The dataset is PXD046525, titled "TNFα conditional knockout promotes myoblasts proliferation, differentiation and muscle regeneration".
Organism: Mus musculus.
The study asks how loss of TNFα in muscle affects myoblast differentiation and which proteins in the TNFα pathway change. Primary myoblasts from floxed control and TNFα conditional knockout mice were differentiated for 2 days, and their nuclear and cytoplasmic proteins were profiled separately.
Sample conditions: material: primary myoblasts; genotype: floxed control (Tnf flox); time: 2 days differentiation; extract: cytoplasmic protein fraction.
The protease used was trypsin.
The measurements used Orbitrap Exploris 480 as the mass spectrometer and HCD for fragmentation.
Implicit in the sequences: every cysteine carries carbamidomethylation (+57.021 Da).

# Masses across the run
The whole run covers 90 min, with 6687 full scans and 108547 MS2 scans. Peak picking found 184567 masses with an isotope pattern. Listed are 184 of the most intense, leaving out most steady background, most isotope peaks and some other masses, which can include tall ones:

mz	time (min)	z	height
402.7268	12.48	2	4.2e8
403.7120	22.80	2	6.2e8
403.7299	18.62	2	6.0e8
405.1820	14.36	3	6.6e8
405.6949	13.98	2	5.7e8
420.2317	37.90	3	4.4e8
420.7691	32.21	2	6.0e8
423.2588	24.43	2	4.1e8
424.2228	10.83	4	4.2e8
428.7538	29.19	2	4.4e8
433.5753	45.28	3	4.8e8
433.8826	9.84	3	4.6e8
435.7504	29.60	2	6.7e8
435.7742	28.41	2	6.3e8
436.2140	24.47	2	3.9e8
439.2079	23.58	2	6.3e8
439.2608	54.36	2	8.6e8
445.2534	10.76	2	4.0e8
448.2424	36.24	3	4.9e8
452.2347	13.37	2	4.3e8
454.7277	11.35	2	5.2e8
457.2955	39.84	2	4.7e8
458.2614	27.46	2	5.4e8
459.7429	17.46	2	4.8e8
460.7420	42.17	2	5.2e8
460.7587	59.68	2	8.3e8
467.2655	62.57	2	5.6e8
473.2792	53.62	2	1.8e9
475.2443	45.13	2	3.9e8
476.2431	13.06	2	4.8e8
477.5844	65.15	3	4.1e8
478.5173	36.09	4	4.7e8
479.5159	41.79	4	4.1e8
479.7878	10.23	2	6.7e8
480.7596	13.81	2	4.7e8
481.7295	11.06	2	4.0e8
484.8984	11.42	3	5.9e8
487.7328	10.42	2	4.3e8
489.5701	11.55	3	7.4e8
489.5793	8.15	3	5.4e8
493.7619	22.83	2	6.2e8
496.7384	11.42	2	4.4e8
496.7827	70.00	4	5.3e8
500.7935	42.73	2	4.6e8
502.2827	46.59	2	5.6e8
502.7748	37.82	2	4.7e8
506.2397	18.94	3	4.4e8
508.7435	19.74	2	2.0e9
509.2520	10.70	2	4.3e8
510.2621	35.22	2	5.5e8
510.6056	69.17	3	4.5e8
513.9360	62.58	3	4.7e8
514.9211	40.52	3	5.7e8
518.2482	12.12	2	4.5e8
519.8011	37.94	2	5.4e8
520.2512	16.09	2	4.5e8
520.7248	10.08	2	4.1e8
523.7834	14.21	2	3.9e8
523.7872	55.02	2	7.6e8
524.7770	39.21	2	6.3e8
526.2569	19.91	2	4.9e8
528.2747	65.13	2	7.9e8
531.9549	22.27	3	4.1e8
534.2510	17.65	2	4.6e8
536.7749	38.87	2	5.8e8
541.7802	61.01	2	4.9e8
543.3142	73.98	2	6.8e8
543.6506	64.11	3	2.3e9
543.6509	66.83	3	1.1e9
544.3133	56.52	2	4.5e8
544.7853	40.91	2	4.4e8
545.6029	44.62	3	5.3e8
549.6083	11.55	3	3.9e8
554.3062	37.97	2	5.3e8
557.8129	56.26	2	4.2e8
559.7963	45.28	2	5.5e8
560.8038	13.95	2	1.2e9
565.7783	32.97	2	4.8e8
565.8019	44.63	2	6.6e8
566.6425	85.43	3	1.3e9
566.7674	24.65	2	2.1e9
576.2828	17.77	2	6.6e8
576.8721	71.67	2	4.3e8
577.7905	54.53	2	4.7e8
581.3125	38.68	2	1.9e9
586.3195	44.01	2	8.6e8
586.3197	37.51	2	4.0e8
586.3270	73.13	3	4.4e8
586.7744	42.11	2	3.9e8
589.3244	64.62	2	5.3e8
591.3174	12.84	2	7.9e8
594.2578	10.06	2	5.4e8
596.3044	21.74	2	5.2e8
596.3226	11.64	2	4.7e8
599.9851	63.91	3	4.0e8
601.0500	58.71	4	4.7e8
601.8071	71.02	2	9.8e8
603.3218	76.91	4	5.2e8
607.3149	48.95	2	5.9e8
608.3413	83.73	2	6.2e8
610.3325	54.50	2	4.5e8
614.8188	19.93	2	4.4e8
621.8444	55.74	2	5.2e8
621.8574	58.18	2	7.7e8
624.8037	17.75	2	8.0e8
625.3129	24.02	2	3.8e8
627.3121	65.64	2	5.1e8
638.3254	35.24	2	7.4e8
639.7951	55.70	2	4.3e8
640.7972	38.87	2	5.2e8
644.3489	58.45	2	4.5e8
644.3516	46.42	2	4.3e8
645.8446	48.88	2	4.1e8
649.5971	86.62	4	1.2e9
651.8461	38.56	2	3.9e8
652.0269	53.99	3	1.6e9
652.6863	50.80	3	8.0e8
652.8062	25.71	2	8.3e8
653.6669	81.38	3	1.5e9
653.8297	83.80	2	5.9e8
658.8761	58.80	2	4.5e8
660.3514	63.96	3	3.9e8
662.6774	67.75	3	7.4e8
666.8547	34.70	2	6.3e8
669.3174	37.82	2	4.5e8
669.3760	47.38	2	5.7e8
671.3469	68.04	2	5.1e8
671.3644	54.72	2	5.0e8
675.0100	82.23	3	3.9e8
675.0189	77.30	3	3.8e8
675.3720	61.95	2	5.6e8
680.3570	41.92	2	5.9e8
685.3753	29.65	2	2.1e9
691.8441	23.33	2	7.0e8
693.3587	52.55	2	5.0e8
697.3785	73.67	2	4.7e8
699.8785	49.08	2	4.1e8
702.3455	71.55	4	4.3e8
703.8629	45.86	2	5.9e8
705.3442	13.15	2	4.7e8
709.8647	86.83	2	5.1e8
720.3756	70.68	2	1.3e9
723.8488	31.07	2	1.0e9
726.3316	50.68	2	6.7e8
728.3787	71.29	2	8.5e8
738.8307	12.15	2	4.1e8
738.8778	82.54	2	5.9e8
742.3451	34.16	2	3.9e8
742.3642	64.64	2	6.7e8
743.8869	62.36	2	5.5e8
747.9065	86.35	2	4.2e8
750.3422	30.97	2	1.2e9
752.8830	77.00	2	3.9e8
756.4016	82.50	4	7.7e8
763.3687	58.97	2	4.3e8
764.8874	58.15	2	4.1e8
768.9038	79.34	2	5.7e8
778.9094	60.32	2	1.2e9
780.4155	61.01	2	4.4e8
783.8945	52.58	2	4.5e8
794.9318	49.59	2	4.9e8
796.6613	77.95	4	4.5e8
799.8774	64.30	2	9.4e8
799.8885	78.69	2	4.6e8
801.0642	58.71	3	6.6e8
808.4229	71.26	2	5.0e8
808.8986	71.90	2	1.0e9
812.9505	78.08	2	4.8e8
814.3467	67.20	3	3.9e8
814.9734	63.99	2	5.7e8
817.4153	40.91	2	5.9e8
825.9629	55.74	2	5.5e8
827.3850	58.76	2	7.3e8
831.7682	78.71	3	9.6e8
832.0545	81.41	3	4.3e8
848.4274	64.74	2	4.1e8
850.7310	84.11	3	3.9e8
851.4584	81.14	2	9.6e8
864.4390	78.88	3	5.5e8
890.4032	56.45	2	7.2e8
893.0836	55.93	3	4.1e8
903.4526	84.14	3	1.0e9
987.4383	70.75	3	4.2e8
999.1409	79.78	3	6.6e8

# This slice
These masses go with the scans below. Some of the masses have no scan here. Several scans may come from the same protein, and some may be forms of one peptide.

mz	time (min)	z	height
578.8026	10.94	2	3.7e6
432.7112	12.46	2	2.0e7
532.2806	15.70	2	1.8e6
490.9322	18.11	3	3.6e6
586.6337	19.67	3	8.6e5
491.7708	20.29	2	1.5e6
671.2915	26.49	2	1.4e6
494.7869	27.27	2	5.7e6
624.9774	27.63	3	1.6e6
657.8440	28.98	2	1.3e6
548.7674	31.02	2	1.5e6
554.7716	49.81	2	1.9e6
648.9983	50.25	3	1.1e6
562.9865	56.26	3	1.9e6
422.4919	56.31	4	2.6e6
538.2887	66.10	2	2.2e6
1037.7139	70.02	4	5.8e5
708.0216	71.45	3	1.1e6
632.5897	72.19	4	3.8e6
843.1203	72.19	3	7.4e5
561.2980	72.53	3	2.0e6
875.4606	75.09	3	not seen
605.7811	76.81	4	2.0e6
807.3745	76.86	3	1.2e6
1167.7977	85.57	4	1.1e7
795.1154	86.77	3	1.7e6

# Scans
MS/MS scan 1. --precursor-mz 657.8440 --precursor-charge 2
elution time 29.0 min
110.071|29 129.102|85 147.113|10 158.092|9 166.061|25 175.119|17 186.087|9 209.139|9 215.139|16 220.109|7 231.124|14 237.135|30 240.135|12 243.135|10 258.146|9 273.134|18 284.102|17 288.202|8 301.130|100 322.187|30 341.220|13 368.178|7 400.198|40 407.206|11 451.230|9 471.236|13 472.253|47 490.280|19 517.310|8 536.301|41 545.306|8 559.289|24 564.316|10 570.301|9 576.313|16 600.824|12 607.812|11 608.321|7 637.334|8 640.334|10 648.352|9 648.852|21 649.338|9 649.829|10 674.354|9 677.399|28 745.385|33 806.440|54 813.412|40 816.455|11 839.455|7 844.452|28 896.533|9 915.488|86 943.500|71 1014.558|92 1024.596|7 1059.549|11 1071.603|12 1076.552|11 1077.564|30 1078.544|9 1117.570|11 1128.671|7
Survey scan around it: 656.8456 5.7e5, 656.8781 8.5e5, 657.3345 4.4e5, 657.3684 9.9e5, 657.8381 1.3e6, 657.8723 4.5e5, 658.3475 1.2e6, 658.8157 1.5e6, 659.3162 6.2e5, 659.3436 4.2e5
Fragment ions: 110.071 (immonium H); 158.092 (y1-NH3); 175.119 (y1); 273.134 (a2); 288.202 (y2); 301.130 (b2); 341.220 (internal VAVA); 400.198 (b3); 471.236 (b4); 545.306 (y5); 570.301 (b5); 576.313 (y11^2); 674.354 (y6); 745.385 (y7); 844.452 (y8); 915.488 (y9); 1014.558 (y10)
Best match: YHVAVAEAGELR
Confidence in the match: near certain
From: Protein bicaudal D homolog 2 (Bicd2, Q921C5)

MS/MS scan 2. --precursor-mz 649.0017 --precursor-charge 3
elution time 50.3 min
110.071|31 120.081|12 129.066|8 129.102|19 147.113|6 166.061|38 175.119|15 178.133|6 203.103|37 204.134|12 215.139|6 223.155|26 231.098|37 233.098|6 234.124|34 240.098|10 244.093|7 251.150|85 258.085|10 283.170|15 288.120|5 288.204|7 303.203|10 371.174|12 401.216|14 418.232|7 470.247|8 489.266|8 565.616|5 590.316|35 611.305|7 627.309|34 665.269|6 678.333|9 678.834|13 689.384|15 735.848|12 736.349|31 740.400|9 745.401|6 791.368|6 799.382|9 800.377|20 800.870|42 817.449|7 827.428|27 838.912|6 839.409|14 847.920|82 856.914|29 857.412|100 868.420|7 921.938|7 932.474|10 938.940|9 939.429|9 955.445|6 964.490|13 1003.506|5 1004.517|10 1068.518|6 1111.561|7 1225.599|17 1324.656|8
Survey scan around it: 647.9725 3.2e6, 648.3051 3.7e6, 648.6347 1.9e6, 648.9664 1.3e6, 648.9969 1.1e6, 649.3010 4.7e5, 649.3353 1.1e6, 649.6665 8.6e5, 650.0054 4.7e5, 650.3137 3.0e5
Fragment ions: 110.071 (immonium H); 120.081 (immonium F); 175.119 (y1); 223.155 (a2); 251.150 (b2); 371.174 (internal PCL); 401.216 (y3); 470.247 (internal PCLV); 565.616 (y14^3); 611.305 (y15^3); 627.309 (y5); 740.400 (y6); 799.382 (y13^2); 827.428 (y7); 838.912 (y14-H2O^2); 839.409 (y14-NH3^2); 847.920 (y14^2); 964.490 (y8); 1111.561 (y9); 1225.599 (y10); 1324.656 (y11)
Best match: LHPCLVNFHSLPEPER
Confidence in the match: very likely
From: Ryanodine receptor 1 (Ryr1, E9PZQ0)

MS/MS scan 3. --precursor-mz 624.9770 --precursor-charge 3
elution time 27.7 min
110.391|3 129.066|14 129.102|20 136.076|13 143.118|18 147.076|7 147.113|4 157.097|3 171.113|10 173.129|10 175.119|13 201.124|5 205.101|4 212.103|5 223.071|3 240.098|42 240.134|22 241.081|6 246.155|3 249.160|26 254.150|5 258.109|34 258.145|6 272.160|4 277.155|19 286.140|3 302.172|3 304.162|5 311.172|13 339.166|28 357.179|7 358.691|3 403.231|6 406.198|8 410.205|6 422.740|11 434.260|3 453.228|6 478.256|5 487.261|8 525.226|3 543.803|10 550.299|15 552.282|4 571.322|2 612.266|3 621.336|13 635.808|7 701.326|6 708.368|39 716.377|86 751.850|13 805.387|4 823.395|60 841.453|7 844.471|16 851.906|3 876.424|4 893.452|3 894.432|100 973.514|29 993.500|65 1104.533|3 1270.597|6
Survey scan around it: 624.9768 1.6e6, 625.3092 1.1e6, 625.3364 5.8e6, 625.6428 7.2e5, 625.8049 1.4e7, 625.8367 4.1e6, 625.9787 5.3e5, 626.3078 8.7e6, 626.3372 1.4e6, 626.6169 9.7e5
Fragment ions: 129.102 (y1-H2O); 143.118 (a2); 147.113 (y1); 171.113 (b2); 254.150 (b3-H2O); 272.160 (b3); 277.155 (y5-H2O^2); 434.260 (y4); 571.322 (y5); 635.808 (y12^2); 701.326 (y13^2); 751.850 (y14^2); 841.453 (y8); 851.906 (y16^2); 1270.597 (y12)
Best match: AVTVTMGDEQGNVHSSLK
Confidence in the match: very likely
From: Ryanodine receptor 1 (Ryr1, E9PZQ0)
Likely interfering peptide: YLEKPMEIAR (2+, m/z 625.34): 175.119 (y1); 246.155 (y2); 406.198 (b3); 716.377 (y6); 844.471 (y7); 973.514 (y8)

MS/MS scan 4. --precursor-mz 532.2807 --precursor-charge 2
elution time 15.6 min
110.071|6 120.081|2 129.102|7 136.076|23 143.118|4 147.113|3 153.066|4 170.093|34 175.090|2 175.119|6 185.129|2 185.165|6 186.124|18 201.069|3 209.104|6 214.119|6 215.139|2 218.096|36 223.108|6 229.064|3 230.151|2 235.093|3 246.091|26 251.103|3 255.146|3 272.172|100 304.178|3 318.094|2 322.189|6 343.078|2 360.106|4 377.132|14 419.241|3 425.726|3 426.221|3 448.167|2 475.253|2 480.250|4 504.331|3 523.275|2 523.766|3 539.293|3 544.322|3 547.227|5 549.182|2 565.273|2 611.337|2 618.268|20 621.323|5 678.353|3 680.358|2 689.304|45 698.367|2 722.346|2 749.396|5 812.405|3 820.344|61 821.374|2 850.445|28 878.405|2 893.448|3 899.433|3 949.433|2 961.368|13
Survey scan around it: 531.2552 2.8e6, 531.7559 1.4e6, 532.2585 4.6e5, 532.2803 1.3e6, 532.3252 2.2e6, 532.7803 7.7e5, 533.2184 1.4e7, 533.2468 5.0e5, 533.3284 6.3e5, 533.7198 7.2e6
Fragment ions: 120.081 (immonium F); 143.118 (a2); 175.119 (y1); 255.146 (y2-NH3); 272.172 (y2); 523.275 (precursor-H2O^2); 523.766 (precursor-NH3^2); 544.322 (y5); 893.448 (y8)
Best match: GLDSFSGKPR
Confidence in the match: very likely
From: Ryanodine receptor 1 (Ryr1, E9PZQ0)
Likely interfering peptide: NMMAACDPR (2+, m/z 533.22): 246.091 (b2); 377.132 (b3); 448.167 (b4); 547.227 (y4); 618.268 (y5); 689.304 (y6); 820.344 (y7)

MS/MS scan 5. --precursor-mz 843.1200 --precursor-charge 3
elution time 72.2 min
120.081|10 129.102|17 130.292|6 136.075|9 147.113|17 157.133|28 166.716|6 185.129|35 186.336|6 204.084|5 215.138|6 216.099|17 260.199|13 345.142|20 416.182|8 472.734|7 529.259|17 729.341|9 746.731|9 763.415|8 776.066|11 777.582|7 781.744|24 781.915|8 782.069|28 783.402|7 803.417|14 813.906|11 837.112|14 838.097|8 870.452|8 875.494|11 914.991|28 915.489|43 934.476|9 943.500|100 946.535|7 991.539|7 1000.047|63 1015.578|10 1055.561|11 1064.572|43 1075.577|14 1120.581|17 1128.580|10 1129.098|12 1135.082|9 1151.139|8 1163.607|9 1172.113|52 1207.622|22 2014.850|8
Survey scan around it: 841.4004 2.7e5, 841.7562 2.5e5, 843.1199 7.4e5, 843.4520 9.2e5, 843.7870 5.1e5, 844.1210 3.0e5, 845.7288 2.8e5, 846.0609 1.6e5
Fragment ions: 129.102 (y1-H2O); 147.113 (y1); 157.133 (a2); 185.129 (b2); 216.099 (internal SQ); 260.199 (y2); 345.142 (internal SQE); 416.182 (internal ASQE); 529.259 (b5); 781.744 (y21^3); 837.112 (precursor-H2O^3); 875.494 (y7); 914.991 (y16^2); 915.489 (y16^2 iso1); 943.500 (y17^2); 946.535 (y8); 991.539 (y18-NH3^2); 1000.047 (y18^2); 1055.561 (y19-H2O^2); 1064.572 (y19^2); 1075.577 (y9); 1128.580 (y20^2); 1163.607 (y21-NH3^2); 1172.113 (y21^2); 1207.622 (y22^2)
Best match: IASQELGPAVDKDKEALMEEILK
Confidence in the match: near certain
From: Protein bicaudal D homolog 2 (Bicd2, Q921C5)

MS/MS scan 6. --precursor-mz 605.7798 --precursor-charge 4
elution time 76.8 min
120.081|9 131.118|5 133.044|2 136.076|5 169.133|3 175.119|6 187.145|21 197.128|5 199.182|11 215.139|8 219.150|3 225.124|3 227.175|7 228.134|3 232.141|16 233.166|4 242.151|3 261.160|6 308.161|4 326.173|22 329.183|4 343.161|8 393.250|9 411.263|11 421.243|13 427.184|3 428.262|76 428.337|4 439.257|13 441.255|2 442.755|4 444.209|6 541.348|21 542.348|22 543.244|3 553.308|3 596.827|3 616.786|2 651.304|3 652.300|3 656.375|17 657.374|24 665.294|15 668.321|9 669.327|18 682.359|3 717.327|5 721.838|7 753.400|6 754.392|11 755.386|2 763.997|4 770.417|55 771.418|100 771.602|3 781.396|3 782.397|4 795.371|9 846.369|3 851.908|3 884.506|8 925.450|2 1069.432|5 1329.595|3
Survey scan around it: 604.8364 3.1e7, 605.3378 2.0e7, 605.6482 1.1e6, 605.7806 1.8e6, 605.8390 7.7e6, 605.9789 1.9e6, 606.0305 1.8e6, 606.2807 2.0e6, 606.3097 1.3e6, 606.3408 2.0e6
Fragment ions: 120.081 (immonium F); 133.044 (immonium C(cam)); 136.076 (immonium Y); 175.119 (y1); 225.124 (b2-NH3); 242.151 (b2); 543.244 (y8^2); 616.786 (y9^2); 668.321 (b10^2); 682.359 (y5); 925.450 (y7)
Best match: LQMCHLLEYFCDQELQHR
Confidence in the match: very likely
From: Ryanodine receptor 1 (Ryr1, E9PZQ0)

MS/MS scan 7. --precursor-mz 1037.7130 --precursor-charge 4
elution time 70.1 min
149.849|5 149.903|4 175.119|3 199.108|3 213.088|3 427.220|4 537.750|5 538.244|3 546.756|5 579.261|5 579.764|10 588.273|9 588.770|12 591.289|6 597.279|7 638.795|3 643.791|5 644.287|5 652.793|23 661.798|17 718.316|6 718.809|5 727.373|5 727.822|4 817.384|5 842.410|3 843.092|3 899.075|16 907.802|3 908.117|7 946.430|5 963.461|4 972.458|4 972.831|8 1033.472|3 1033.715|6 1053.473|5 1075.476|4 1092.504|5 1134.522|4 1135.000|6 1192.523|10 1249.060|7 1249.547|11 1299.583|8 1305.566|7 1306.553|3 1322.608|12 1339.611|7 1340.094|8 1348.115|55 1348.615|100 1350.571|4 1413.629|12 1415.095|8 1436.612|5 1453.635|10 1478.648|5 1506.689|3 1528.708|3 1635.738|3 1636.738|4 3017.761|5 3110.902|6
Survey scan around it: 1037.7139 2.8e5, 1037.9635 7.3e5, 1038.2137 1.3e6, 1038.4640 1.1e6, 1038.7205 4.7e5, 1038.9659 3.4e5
Fragment ions: 175.119 (y1); 199.108 (internal PT); 427.220 (internal PTLD); 537.750 (b9-H2O^2); 538.244 (b9-NH3^2); 546.756 (b9^2); 588.273 (b10-H2O^2); 588.770 (b10-NH3^2); 591.289 (b5-NH3); 597.279 (b10^2); 652.793 (b11-H2O^2); 661.798 (b11^2); 718.316 (b12-H2O^2); 718.809 (b12-NH3^2); 727.373 (y5); 817.384 (b7-NH3); 842.410 (y6); 899.075 (y21^3); 946.430 (b8-NH3); 963.461 (b8); 1033.472 (precursor-NH3^4); 1033.715 (precursor-NH3^4 iso1); 1053.473 (y16^2); 1075.476 (b9-NH3); 1092.504 (b9); 1134.522 (y8); 1135.000 (y17^2); 1192.523 (y18^2); 1249.060 (y19^2); 1249.547 (y9); 1299.583 (y20^2); 1305.566 (b11-NH3); 1322.608 (b11); 1339.611 (y21-NH3^2); 1348.115 (y21^2); 1348.615 (y21^2 iso1); 1413.629 (y22^2); 1436.612 (b12-NH3); 1453.635 (b12); 1506.689 (y11); 1528.708 (y24^2); 1635.738 (y12); 1636.738 (y12 iso1)
Best match: QPRPEPEEETEMPTLDYNDQIEKEDYEDFEYIR
Confidence in the match: near certain
From: Adipocyte enhancer-binding protein 1 (Aebp1, Q640N1)

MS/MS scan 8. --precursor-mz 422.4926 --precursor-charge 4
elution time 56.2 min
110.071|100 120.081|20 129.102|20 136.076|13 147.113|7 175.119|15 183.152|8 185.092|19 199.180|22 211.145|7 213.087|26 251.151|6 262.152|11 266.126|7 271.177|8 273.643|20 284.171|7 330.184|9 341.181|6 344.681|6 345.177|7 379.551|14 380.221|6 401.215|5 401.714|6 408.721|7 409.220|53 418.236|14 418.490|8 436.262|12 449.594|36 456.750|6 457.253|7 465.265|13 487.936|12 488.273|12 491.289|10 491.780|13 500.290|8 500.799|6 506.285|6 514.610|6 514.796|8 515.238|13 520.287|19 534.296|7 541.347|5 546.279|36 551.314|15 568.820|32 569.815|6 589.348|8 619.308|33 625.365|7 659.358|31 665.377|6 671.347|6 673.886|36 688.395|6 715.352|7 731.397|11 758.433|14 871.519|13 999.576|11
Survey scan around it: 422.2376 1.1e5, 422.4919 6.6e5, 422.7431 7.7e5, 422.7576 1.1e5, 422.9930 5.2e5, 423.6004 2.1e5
Fragment ions: 110.071 (immonium H); 120.081 (immonium F); 175.119 (y1); 185.092 (internal PD-CO); 211.145 (internal PL); 213.087 (internal PD); 251.151 (internal LH); 262.152 (y2); 266.126 (internal HQ); 273.643 (y4^2); 330.184 (y5^2); 341.181 (b3); 379.551 (y9^3); 408.721 (b7^2); 409.220 (y3); 418.236 (precursor-NH3^4); 418.490 (precursor-NH3^4 iso1); 436.262 (y7^2); 449.594 (y11^3); 456.750 (b8-NH3^2); 457.253 (b8-NH3^2 iso1); 465.265 (b8^2); 487.936 (y12^3); 488.273 (y12^3 iso1); 491.289 (y8-H2O^2); 491.780 (y8-NH3^2); 500.290 (y8^2); 506.285 (b9-NH3^2); 514.796 (b9^2); 520.287 (y13^3); 534.296 (b5-NH3); 546.279 (y4); 551.314 (b5); 568.820 (y9^2); 589.348 (internal PLHQL); 625.365 (y10^2); 659.358 (y5); 665.377 (y11-NH3^2); 671.347 (b6-NH3); 673.886 (y11^2); 731.397 (y12^2); 758.433 (y6); 871.519 (y7); 999.576 (y8)
Best match: KPDPLHQLVLHFSR
Confidence in the match: near certain
From: Ryanodine receptor 1 (Ryr1, E9PZQ0)

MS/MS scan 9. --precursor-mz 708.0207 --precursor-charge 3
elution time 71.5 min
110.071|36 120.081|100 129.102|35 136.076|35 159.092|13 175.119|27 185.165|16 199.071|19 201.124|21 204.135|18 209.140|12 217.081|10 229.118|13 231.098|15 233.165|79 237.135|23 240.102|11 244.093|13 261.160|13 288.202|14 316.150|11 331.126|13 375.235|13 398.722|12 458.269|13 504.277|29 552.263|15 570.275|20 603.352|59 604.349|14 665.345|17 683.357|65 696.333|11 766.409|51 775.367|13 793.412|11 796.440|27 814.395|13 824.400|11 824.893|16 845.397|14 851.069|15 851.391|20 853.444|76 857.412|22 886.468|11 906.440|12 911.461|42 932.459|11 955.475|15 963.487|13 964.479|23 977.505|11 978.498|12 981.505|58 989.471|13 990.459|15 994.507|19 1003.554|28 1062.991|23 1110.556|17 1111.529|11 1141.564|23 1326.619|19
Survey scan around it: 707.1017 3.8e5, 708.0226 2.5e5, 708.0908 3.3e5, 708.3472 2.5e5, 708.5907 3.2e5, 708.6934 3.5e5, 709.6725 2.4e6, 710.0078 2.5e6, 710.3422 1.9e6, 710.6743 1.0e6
Fragment ions: 110.071 (immonium H); 136.076 (immonium Y); 175.119 (y1); 199.071 (internal DT-H2O); 201.124 (internal VT); 209.140 (a2); 217.081 (internal DT); 229.118 (internal LD); 231.098 (internal TE); 237.135 (b2); 288.202 (y2); 316.150 (internal VES); 375.235 (y3); 398.722 (b7^2); 504.277 (y4); 552.263 (b5-H2O); 570.275 (b5); 603.352 (y5); 665.345 (b6-H2O); 683.357 (b6); 766.409 (y6); 796.440 (b7); 853.444 (y7); 911.461 (b8); 963.487 (y8-H2O); 964.479 (y8-NH3); 981.505 (y8); 994.507 (b9-H2O); 1110.556 (y9); 1141.564 (b10); 1326.619 (y11)
Best match: HVTMTLLDTEQSYVESLR
Confidence in the match: near certain
From: Rho guanine nucleotide exchange factor 17 (Arhgef17, Q80U35)

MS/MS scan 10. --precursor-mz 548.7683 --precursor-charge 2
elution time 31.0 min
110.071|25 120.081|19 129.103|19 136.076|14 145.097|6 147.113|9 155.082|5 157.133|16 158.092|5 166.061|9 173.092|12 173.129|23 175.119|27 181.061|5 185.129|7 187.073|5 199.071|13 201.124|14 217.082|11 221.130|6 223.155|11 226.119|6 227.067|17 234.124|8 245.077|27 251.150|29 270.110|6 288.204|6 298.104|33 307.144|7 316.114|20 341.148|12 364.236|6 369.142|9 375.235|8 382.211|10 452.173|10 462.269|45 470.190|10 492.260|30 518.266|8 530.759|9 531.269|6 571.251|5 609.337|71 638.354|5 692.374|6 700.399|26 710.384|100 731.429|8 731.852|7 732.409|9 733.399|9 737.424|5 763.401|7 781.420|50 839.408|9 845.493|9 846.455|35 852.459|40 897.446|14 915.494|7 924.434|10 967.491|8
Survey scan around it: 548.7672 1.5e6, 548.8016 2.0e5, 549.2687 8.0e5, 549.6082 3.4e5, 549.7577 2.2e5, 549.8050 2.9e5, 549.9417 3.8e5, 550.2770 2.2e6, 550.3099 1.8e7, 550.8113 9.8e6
Fragment ions: 120.081 (immonium F); 145.097 (internal AT-CO); 155.082 (internal AT-H2O); 158.092 (y1-NH3); 173.092 (internal AT); 173.129 (internal SL-CO); 175.119 (y1); 187.073 (internal DA); 201.124 (internal SL); 217.082 (a2); 227.067 (b2-H2O); 245.077 (b2); 288.204 (y2); 298.104 (b3-H2O); 316.114 (b3); 369.142 (b4-H2O); 375.235 (y3); 382.211 (y7-H2O^2); 462.269 (y4); 470.190 (b5-H2O); 609.337 (y5); 692.374 (y6-H2O); 710.384 (y6); 781.420 (y7); 852.459 (y8); 967.491 (y9)
Best match: EDAATFSSLR
Confidence in the match: near certain
From: Protein bicaudal D homolog 2 (Bicd2, Q921C5) (or a close relative)

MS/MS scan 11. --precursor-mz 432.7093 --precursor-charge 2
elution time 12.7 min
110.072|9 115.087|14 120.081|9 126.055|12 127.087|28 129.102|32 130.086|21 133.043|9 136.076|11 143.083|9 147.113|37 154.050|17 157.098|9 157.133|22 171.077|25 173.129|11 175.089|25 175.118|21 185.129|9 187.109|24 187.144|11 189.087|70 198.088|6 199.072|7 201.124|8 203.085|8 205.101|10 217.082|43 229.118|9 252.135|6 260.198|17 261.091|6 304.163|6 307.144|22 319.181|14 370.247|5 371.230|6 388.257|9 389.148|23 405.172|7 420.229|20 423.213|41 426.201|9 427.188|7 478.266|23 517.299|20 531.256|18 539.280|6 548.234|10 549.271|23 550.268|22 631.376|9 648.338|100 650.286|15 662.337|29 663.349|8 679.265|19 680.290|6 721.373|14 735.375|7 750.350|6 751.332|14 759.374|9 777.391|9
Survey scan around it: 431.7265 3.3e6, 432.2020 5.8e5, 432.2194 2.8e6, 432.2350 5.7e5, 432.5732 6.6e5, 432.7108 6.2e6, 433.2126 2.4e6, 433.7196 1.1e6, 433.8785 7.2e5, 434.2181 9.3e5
Fragment ions: 129.102 (y1-H2O); 130.086 (y1-NH3); 147.113 (y1); 189.087 (a2); 199.072 (b2-H2O); 217.082 (b2); 260.198 (y2); 370.247 (y3-H2O); 371.230 (y3-NH3); 388.257 (y3); 389.148 (internal MEQ); 517.299 (y4); 648.338 (y5); 759.374 (y6-H2O); 777.391 (y6)
Best match: SEMEQLK
Confidence in the match: near certain
From: Protein bicaudal D homolog 2 (Bicd2, Q921C5)

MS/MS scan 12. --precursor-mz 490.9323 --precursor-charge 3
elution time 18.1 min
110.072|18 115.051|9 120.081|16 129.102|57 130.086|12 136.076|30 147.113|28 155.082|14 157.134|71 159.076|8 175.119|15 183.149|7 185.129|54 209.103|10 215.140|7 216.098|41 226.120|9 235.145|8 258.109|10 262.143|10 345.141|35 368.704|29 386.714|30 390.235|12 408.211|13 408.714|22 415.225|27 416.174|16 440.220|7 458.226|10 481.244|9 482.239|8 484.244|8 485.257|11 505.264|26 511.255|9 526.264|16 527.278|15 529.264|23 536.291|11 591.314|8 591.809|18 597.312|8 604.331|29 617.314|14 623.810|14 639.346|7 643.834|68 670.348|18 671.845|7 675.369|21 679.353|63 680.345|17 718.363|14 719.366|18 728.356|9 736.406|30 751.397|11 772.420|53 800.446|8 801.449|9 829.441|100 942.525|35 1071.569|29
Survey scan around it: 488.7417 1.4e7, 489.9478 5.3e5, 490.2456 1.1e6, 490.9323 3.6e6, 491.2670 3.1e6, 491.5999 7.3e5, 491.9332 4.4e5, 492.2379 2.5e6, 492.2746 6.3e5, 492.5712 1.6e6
Against scan 5, the neutral mass is about 1056.56 Da lighter. The peaks in common include scan 5's b2, b5 and y1. Moved by the same mass, divided by the ion's charge: scan 5's y16^2 to 386.714 (y7^2 here), y17^2 to 415.225 (y8^2 here), y19^2 to 536.291 (y10^2 here), y21^2 to 643.834 (y12^2 here), y22^2 to 679.353 (y13^2 here).
Fragment ions: 129.102 (y1-H2O); 130.086 (y1-NH3); 147.113 (y1); 155.082 (internal GP); 157.134 (a2); 159.076 (internal AS); 185.129 (b2); 216.098 (internal SQ); 226.120 (internal GPA); 258.109 (internal QE); 262.143 (y2); 345.141 (internal SQE); 386.714 (y7^2); 390.235 (y3); 415.225 (y8^2); 458.226 (internal SQEL); 485.257 (precursor-NH3^3); 505.264 (y4); 511.255 (b5-H2O); 527.278 (y10-H2O^2); 529.264 (b5); 536.291 (y10^2); 591.314 (y11-H2O^2); 591.809 (y11-NH3^2); 604.331 (y5); 643.834 (y12^2); 670.348 (y13-H2O^2); 675.369 (y6); 679.353 (y13^2); 772.420 (y7); 829.441 (y8); 942.525 (y9); 1071.569 (y10)
Best match: IASQELGPAVDKDK
Confidence in the match: near certain
From: Protein bicaudal D homolog 2 (Bicd2, Q921C5)

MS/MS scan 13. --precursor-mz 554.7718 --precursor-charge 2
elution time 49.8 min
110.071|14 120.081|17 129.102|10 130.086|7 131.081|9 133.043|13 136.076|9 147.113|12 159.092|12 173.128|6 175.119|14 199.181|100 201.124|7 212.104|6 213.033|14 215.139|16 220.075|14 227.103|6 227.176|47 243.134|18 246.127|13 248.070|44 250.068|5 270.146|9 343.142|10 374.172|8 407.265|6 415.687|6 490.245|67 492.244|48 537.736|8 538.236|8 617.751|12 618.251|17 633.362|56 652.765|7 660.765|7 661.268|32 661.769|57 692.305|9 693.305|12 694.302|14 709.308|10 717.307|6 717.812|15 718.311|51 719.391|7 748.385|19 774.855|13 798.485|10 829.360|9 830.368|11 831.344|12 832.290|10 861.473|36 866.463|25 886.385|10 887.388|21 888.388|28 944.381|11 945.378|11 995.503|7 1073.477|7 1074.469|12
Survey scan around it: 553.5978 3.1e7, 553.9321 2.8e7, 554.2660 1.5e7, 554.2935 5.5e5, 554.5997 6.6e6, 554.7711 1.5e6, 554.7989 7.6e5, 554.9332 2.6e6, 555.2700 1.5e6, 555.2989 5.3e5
Fragment ions: 120.081 (immonium F); 129.102 (y1-H2O); 130.086 (y1-NH3); 133.043 (immonium C(cam)); 147.113 (y1); 220.075 (a2); 248.070 (b2); 343.142 (b3-H2O); 374.172 (internal PEF); 407.265 (y3); 633.362 (y5); 748.385 (y6); 861.473 (y7)
Best match: SCLDPEFLK
Confidence in the match: near certain
From: Rho guanine nucleotide exchange factor 17 (Arhgef17, Q80U35)
Likely interfering peptide: LLISCWGHSDPSMR (3+, m/z 553.60): 175.119 (y1); 227.176 (b2); 490.245 (y4); 692.305 (y6); 829.360 (y7); 886.385 (y8)

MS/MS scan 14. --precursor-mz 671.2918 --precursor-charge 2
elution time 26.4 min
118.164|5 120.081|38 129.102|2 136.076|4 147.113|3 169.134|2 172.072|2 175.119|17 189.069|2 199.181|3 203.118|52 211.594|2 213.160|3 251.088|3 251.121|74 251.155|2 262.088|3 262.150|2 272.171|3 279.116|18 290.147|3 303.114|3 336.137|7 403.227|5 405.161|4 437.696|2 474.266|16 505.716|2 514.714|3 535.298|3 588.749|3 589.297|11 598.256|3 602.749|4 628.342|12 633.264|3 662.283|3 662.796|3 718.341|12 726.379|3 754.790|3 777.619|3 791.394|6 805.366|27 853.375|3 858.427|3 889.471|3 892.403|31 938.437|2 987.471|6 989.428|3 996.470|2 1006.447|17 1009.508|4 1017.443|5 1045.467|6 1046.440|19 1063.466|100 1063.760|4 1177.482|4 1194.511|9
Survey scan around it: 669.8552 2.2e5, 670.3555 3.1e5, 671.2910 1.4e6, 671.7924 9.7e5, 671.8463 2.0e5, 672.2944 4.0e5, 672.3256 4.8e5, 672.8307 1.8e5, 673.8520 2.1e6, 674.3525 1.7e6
Fragment ions: 120.081 (immonium F); 172.072 (internal GN); 175.119 (y1); 189.069 (internal MG); 251.121 (a2); 279.116 (b2); 290.147 (y2); 303.114 (internal MGN); 336.137 (b3); 403.227 (y3); 437.696 (y8-H2O^2); 474.266 (y4); 588.749 (y11-H2O^2); 589.297 (y5); 662.283 (precursor-H2O^2); 718.341 (y6); 805.366 (y7); 892.403 (y8); 989.428 (y9-NH3); 1006.447 (y9); 1045.467 (y10-H2O); 1046.440 (y10-NH3); 1063.466 (y10); 1177.482 (y11-NH3); 1194.511 (y11)
Best match: FMGNSSEDALDR
Confidence in the match: near certain
From: Sodium/hydrogen exchanger 6 (Slc9a6, A1L3P4)

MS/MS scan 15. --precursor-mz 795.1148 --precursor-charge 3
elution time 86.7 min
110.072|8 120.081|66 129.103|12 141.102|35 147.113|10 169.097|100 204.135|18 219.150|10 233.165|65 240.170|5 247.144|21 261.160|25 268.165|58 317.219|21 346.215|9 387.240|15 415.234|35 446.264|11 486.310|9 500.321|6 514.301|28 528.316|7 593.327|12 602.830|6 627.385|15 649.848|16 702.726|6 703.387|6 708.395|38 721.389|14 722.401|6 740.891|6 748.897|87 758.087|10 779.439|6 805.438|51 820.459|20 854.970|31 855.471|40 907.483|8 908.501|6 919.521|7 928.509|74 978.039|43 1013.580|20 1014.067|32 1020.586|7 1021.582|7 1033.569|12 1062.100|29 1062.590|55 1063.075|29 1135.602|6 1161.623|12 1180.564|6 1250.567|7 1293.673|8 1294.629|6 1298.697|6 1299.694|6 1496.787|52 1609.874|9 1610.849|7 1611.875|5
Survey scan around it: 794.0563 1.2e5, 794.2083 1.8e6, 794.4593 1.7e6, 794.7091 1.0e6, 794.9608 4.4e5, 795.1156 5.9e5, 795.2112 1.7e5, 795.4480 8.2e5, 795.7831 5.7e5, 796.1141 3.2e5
Fragment ions: 110.072 (immonium H); 120.081 (immonium F); 129.103 (y1-H2O); 141.102 (internal PA-CO); 147.113 (y1); 169.097 (internal PA); 204.135 (y2); 219.150 (internal VF-CO); 233.165 (a2); 247.144 (internal VF); 261.160 (b2); 268.165 (internal PAV); 317.219 (y3); 346.215 (internal VFV); 415.234 (internal FPAV); 446.264 (y4); 500.321 (a5); 514.301 (internal PAVFV); 528.316 (b5); 593.327 (y5); 627.385 (internal PAVFVL); 649.848 (y11^2); 703.387 (y6-H2O); 708.395 (y19^3); 721.389 (y6); 748.897 (y13^2); 805.438 (y14^2); 820.459 (y7); 854.970 (y15^2); 855.471 (y15^2 iso1); 919.521 (y8); 928.509 (y16^2); 978.039 (y17^2); 1033.569 (y9); 1062.100 (y19^2); 1161.623 (y10); 1298.697 (y11); 1299.694 (y11 iso1); 1496.787 (y13); 1609.874 (y14)
Best match: LFPAVFVLPTHQNVVQFELGK
Confidence in the match: near certain
From: Ryanodine receptor 1 (Ryr1, E9PZQ0)

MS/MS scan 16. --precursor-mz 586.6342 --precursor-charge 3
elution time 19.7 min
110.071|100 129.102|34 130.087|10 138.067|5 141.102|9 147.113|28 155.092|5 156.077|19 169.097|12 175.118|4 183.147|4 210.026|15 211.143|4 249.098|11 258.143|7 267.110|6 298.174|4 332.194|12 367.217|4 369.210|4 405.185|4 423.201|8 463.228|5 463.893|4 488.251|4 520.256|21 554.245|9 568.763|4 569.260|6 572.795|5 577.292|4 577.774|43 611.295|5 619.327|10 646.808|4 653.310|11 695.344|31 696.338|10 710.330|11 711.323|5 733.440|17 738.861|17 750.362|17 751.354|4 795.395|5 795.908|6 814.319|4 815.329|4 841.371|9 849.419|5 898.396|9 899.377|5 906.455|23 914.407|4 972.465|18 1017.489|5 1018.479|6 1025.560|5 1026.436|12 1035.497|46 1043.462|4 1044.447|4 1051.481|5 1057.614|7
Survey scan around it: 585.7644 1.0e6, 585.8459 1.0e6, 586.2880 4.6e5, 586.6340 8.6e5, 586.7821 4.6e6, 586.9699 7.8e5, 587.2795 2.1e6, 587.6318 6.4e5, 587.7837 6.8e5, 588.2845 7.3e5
Fragment ions: 110.071 (immonium H); 141.102 (a2); 169.097 (b2); 175.118 (y1); 298.174 (internal PLS); 369.210 (b4); 611.295 (y11^2); 646.808 (y12^2); 695.344 (y13^2); 738.861 (y14^2); 795.395 (y15^2); 849.419 (b9-H2O); 1035.497 (b11-NH3); 1051.481 (y9)
Best match: APLSPAGLCQGHTGHVR
Confidence in the match: very likely
From: Rho guanine nucleotide exchange factor 17 (Arhgef17, Q80U35)

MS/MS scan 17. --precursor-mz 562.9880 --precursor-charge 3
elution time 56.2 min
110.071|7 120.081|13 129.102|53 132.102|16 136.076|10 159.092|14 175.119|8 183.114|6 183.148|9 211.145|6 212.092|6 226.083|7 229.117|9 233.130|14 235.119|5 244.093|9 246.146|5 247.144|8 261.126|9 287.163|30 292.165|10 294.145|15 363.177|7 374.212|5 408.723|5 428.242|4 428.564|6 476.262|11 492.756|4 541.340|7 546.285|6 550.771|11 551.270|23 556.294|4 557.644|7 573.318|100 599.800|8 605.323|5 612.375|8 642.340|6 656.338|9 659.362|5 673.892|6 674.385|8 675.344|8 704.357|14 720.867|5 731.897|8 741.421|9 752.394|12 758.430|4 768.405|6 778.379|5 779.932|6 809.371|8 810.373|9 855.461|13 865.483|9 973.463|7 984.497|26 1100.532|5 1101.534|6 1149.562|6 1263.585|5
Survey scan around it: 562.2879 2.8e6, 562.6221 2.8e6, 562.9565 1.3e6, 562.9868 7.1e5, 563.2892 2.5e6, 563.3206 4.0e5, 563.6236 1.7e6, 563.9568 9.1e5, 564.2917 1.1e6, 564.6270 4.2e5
Same neutral mass as scan 8, at another charge and at about the same time. The peaks in common include that scan's b7^2, y1, y4, y5, y6 and y11^2.
Fragment ions: 110.071 (immonium H); 120.081 (immonium F); 175.119 (y1); 408.723 (b7^2); 546.285 (y4); 642.340 (y5-NH3); 659.362 (y5); 673.892 (y11^2); 758.430 (y6); 779.932 (y13^2)
Best match: KPDPLHQLVLHFSR
Confidence in the match: very likely
From: Ryanodine receptor 1 (Ryr1, E9PZQ0)

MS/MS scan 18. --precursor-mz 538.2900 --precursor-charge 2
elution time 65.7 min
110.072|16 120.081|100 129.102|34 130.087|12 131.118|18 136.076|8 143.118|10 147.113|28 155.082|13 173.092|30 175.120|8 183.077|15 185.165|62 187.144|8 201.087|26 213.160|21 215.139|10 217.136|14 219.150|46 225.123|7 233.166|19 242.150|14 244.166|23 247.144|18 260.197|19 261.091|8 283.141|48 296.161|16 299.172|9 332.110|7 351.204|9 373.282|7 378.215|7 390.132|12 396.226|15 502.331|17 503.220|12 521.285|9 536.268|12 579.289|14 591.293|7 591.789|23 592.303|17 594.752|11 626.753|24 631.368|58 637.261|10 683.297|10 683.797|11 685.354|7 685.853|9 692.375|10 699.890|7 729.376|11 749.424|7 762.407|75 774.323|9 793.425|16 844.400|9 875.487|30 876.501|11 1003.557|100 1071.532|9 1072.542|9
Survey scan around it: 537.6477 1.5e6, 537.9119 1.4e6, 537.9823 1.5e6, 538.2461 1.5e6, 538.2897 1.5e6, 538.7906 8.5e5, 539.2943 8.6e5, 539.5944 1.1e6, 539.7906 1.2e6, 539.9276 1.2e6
Compared with scan 5, the neutral mass is about 1451.77 Da lighter. Shared peaks include scan 5's y1, y2 and y7.
Fragment ions: 129.102 (y1-H2O); 130.087 (y1-NH3); 147.113 (y1); 173.092 (a2); 183.077 (b2-H2O); 201.087 (b2); 260.197 (y2); 296.161 (b3-H2O); 373.282 (y3); 390.132 (internal MEE); 503.220 (internal LMEE); 631.368 (y5); 762.407 (y6); 875.487 (y7)
Best match: EALMEEILK
Confidence in the match: near certain
From: Protein bicaudal D homolog 2 (Bicd2, Q921C5) (or a close relative)

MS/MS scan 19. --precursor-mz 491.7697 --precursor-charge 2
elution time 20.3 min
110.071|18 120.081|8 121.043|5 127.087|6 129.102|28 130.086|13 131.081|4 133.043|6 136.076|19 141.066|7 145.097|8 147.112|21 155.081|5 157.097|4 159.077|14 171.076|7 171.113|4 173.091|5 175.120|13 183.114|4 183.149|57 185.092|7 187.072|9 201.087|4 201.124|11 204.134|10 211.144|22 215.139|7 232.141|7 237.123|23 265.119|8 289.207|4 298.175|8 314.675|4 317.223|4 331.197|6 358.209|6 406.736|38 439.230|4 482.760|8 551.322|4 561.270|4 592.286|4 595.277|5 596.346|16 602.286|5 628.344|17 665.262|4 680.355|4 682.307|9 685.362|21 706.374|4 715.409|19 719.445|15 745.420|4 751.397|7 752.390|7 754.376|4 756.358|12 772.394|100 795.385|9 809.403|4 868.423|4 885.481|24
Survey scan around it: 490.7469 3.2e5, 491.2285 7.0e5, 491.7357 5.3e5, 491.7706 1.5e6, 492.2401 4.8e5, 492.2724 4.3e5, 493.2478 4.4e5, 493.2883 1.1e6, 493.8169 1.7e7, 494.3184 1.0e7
Fragment ions: 175.120 (y1); 183.149 (a2); 211.144 (b2); 232.141 (y2); 298.175 (b3); 314.675 (y6^2); 482.760 (precursor-H2O^2); 628.344 (y6); 685.362 (y7); 751.397 (b8); 754.376 (y8-H2O); 772.394 (y8); 885.481 (y9)
Best match: PLSGPGIEGR
Confidence in the match: near certain
From: Rho guanine nucleotide exchange factor 17 (Arhgef17, Q80U35)

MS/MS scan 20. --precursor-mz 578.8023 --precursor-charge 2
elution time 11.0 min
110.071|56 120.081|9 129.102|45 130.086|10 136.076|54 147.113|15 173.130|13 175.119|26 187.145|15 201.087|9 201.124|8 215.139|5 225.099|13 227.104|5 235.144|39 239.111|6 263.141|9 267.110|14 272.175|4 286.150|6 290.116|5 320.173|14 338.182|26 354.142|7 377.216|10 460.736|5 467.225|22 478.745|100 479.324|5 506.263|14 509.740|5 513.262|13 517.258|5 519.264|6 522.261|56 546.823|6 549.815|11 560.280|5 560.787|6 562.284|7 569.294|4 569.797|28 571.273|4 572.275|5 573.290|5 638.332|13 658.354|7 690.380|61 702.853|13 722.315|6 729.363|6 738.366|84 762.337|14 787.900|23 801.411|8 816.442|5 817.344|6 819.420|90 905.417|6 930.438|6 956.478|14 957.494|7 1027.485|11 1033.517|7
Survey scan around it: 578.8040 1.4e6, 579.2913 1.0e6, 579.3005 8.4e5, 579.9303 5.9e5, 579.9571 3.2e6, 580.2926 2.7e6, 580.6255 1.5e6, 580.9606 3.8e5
Fragment ions: 110.071 (immonium H); 173.130 (a2); 175.119 (y1); 201.087 (internal AE); 201.124 (b2); 225.099 (internal SH); 267.110 (internal HE); 320.173 (b3-H2O); 338.182 (b3); 354.142 (internal SHE); 377.216 (y3); 467.225 (b4); 478.745 (y8^2); 506.263 (y4); 513.262 (y9-H2O^2); 522.261 (y9^2); 569.797 (precursor-H2O^2); 690.380 (y6); 801.411 (y7-H2O); 819.420 (y7); 956.478 (y8)
Best match: LSHELAETTR
Confidence in the match: near certain
From: Protein bicaudal D homolog 2 (Bicd2, Q921C5)

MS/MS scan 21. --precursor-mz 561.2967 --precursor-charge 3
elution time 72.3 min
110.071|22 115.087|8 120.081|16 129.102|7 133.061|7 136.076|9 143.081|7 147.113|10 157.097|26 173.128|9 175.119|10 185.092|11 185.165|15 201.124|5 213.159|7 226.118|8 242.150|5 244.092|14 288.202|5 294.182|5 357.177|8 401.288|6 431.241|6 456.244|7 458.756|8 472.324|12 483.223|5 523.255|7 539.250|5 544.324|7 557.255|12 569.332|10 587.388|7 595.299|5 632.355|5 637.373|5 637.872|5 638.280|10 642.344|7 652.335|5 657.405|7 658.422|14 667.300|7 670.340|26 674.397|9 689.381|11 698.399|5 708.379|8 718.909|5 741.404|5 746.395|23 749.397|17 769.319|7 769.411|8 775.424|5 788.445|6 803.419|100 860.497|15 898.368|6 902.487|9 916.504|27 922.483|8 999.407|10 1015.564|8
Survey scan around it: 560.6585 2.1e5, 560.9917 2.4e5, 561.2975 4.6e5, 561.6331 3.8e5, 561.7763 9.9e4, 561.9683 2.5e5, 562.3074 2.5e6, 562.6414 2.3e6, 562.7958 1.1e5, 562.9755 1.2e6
Fragment ions: 110.071 (immonium H); 120.081 (immonium F); 129.102 (y1-H2O); 147.113 (y1); 157.097 (a2); 185.092 (b2); 294.182 (y2); 431.241 (y3); 539.250 (b5); 544.324 (y4); 657.405 (y5); 667.300 (b6); 749.397 (y12^2); 788.445 (y6); 902.487 (y7); 1015.564 (y8)
Best match: SPPQEQINMLLHFK
Confidence in the match: near certain
From: Ryanodine receptor 1 (Ryr1, E9PZQ0)

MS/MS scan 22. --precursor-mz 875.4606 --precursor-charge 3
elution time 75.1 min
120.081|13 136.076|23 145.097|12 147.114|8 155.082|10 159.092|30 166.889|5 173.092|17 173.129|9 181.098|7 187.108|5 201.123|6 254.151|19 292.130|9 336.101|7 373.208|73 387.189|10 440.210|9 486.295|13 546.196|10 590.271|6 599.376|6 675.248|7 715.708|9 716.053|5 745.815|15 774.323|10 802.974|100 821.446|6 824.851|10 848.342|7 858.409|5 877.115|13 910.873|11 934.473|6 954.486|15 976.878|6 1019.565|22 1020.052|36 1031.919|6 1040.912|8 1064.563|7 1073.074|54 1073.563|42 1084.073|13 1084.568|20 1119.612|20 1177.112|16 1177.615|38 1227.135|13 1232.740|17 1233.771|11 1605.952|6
Fragment ions: 120.081 (immonium F); 145.097 (a2); 147.114 (y1); 155.082 (b2-H2O); 173.092 (b2); 173.129 (internal TV-CO); 187.108 (y3^2); 201.123 (internal TV); 254.151 (b3-H2O); 373.208 (y3); 387.189 (b4); 440.210 (b5-H2O); 486.295 (y4); 599.376 (y5); 802.974 (y14^2); 1019.565 (y18^2); 1084.073 (y19^2); 1084.568 (y19^2 iso1); 1119.612 (y20^2); 1177.112 (y21^2); 1177.615 (y21^2 iso1)
Best match: ATVDAEGNFDPRPVETLNVIIPEK
Confidence in the match: very likely
From: Ryanodine receptor 1 (Ryr1, E9PZQ0)

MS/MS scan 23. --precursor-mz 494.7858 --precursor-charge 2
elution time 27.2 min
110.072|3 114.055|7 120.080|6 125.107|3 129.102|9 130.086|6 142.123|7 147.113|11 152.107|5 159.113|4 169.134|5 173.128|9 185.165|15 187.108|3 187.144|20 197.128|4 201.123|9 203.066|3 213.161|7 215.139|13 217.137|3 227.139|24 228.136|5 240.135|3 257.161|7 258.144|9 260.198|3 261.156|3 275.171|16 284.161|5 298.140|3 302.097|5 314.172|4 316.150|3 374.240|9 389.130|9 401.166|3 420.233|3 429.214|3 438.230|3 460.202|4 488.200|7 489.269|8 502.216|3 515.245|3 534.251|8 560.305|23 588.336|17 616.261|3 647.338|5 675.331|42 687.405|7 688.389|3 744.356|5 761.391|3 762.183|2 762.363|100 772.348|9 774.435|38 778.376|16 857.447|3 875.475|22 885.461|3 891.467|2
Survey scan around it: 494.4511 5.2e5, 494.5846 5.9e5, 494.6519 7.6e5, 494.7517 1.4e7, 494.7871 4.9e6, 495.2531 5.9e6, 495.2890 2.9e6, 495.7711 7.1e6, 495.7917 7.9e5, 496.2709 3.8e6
Fragment ions: 129.102 (y1-H2O); 130.086 (y1-NH3); 147.113 (y1); 187.144 (a2); 197.128 (b2-H2O); 215.139 (b2); 240.135 (internal SVA-H2O); 258.144 (internal SVA); 260.198 (y2); 284.161 (b3-H2O); 588.336 (y5); 687.405 (y6); 774.435 (y7); 875.475 (y8)
Best match: LTSVAQELK
Confidence in the match: very likely
From: Protein bicaudal D homolog 2 (Bicd2, Q921C5)

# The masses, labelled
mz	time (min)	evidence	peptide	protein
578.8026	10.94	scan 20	LSHELAETTR	Bicd2
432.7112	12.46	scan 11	SEMEQLK	Bicd2
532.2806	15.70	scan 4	GLDSFSGKPR	Ryr1
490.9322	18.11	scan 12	IASQELGPAVDKDK	Bicd2
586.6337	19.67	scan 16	APLSPAGLCQGHTGHVR	Arhgef17
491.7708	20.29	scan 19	PLSGPGIEGR	Arhgef17
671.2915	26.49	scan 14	FMGNSSEDALDR	Slc9a6
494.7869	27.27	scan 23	LTSVAQELK	Bicd2
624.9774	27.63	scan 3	AVTVTMGDEQGNVHSSLK	Ryr1
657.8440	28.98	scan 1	YHVAVAEAGELR	Bicd2
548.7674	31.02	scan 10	EDAATFSSLR	Bicd2 (or a close relative)
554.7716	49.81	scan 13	SCLDPEFLK	Arhgef17
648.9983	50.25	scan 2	LHPCLVNFHSLPEPER	Ryr1
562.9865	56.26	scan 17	KPDPLHQLVLHFSR	Ryr1
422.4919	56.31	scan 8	KPDPLHQLVLHFSR	Ryr1
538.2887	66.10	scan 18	EALMEEILK	Bicd2 (or a close relative)
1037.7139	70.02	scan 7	QPRPEPEEETEMPTLDYNDQIEKEDYEDFEYIR	Aebp1
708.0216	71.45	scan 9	HVTMTLLDTEQSYVESLR	Arhgef17
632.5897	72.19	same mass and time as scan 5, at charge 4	IASQELGPAVDKDKEALMEEILK	Bicd2
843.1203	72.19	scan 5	IASQELGPAVDKDKEALMEEILK	Bicd2
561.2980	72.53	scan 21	SPPQEQINMLLHFK	Ryr1
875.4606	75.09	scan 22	ATVDAEGNFDPRPVETLNVIIPEK	Ryr1
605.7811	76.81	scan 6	LQMCHLLEYFCDQELQHR	Ryr1
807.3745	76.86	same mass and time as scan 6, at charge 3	LQMCHLLEYFCDQELQHR	Ryr1
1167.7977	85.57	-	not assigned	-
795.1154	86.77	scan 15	LFPAVFVLPTHQNVVQFELGK	Ryr1

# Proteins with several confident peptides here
- Scans 1, 5, 10, 11, 12, 18, 20 and 23: 8 peptides of Protein bicaudal D homolog 2 (Bicd2, Q921C5). These scans cover residues 29-38, 73-79, 142-150, 441-452, 652-674 and 734-743 of its 820 residues. 2 of the peptides could also come from a close relative.
- Scans 2, 3, 4, 6, 8, 15, 17, 21 and 22: 8 peptides of Ryanodine receptor 1 (Ryr1, E9PZQ0). These scans cover residues 418-427, 904-919, 1472-1489, 1549-1569, 1938-1955, 2001-2014, 2728-2751 and 3695-3708 of its 5035 residues.
- Scans 9, 13, 16 and 19: 4 peptides of Rho guanine nucleotide exchange factor 17 (Arhgef17, Q80U35). These scans cover residues 187-196, 1062-1079, 1471-1479 and 1952-1968 of its 2057 residues.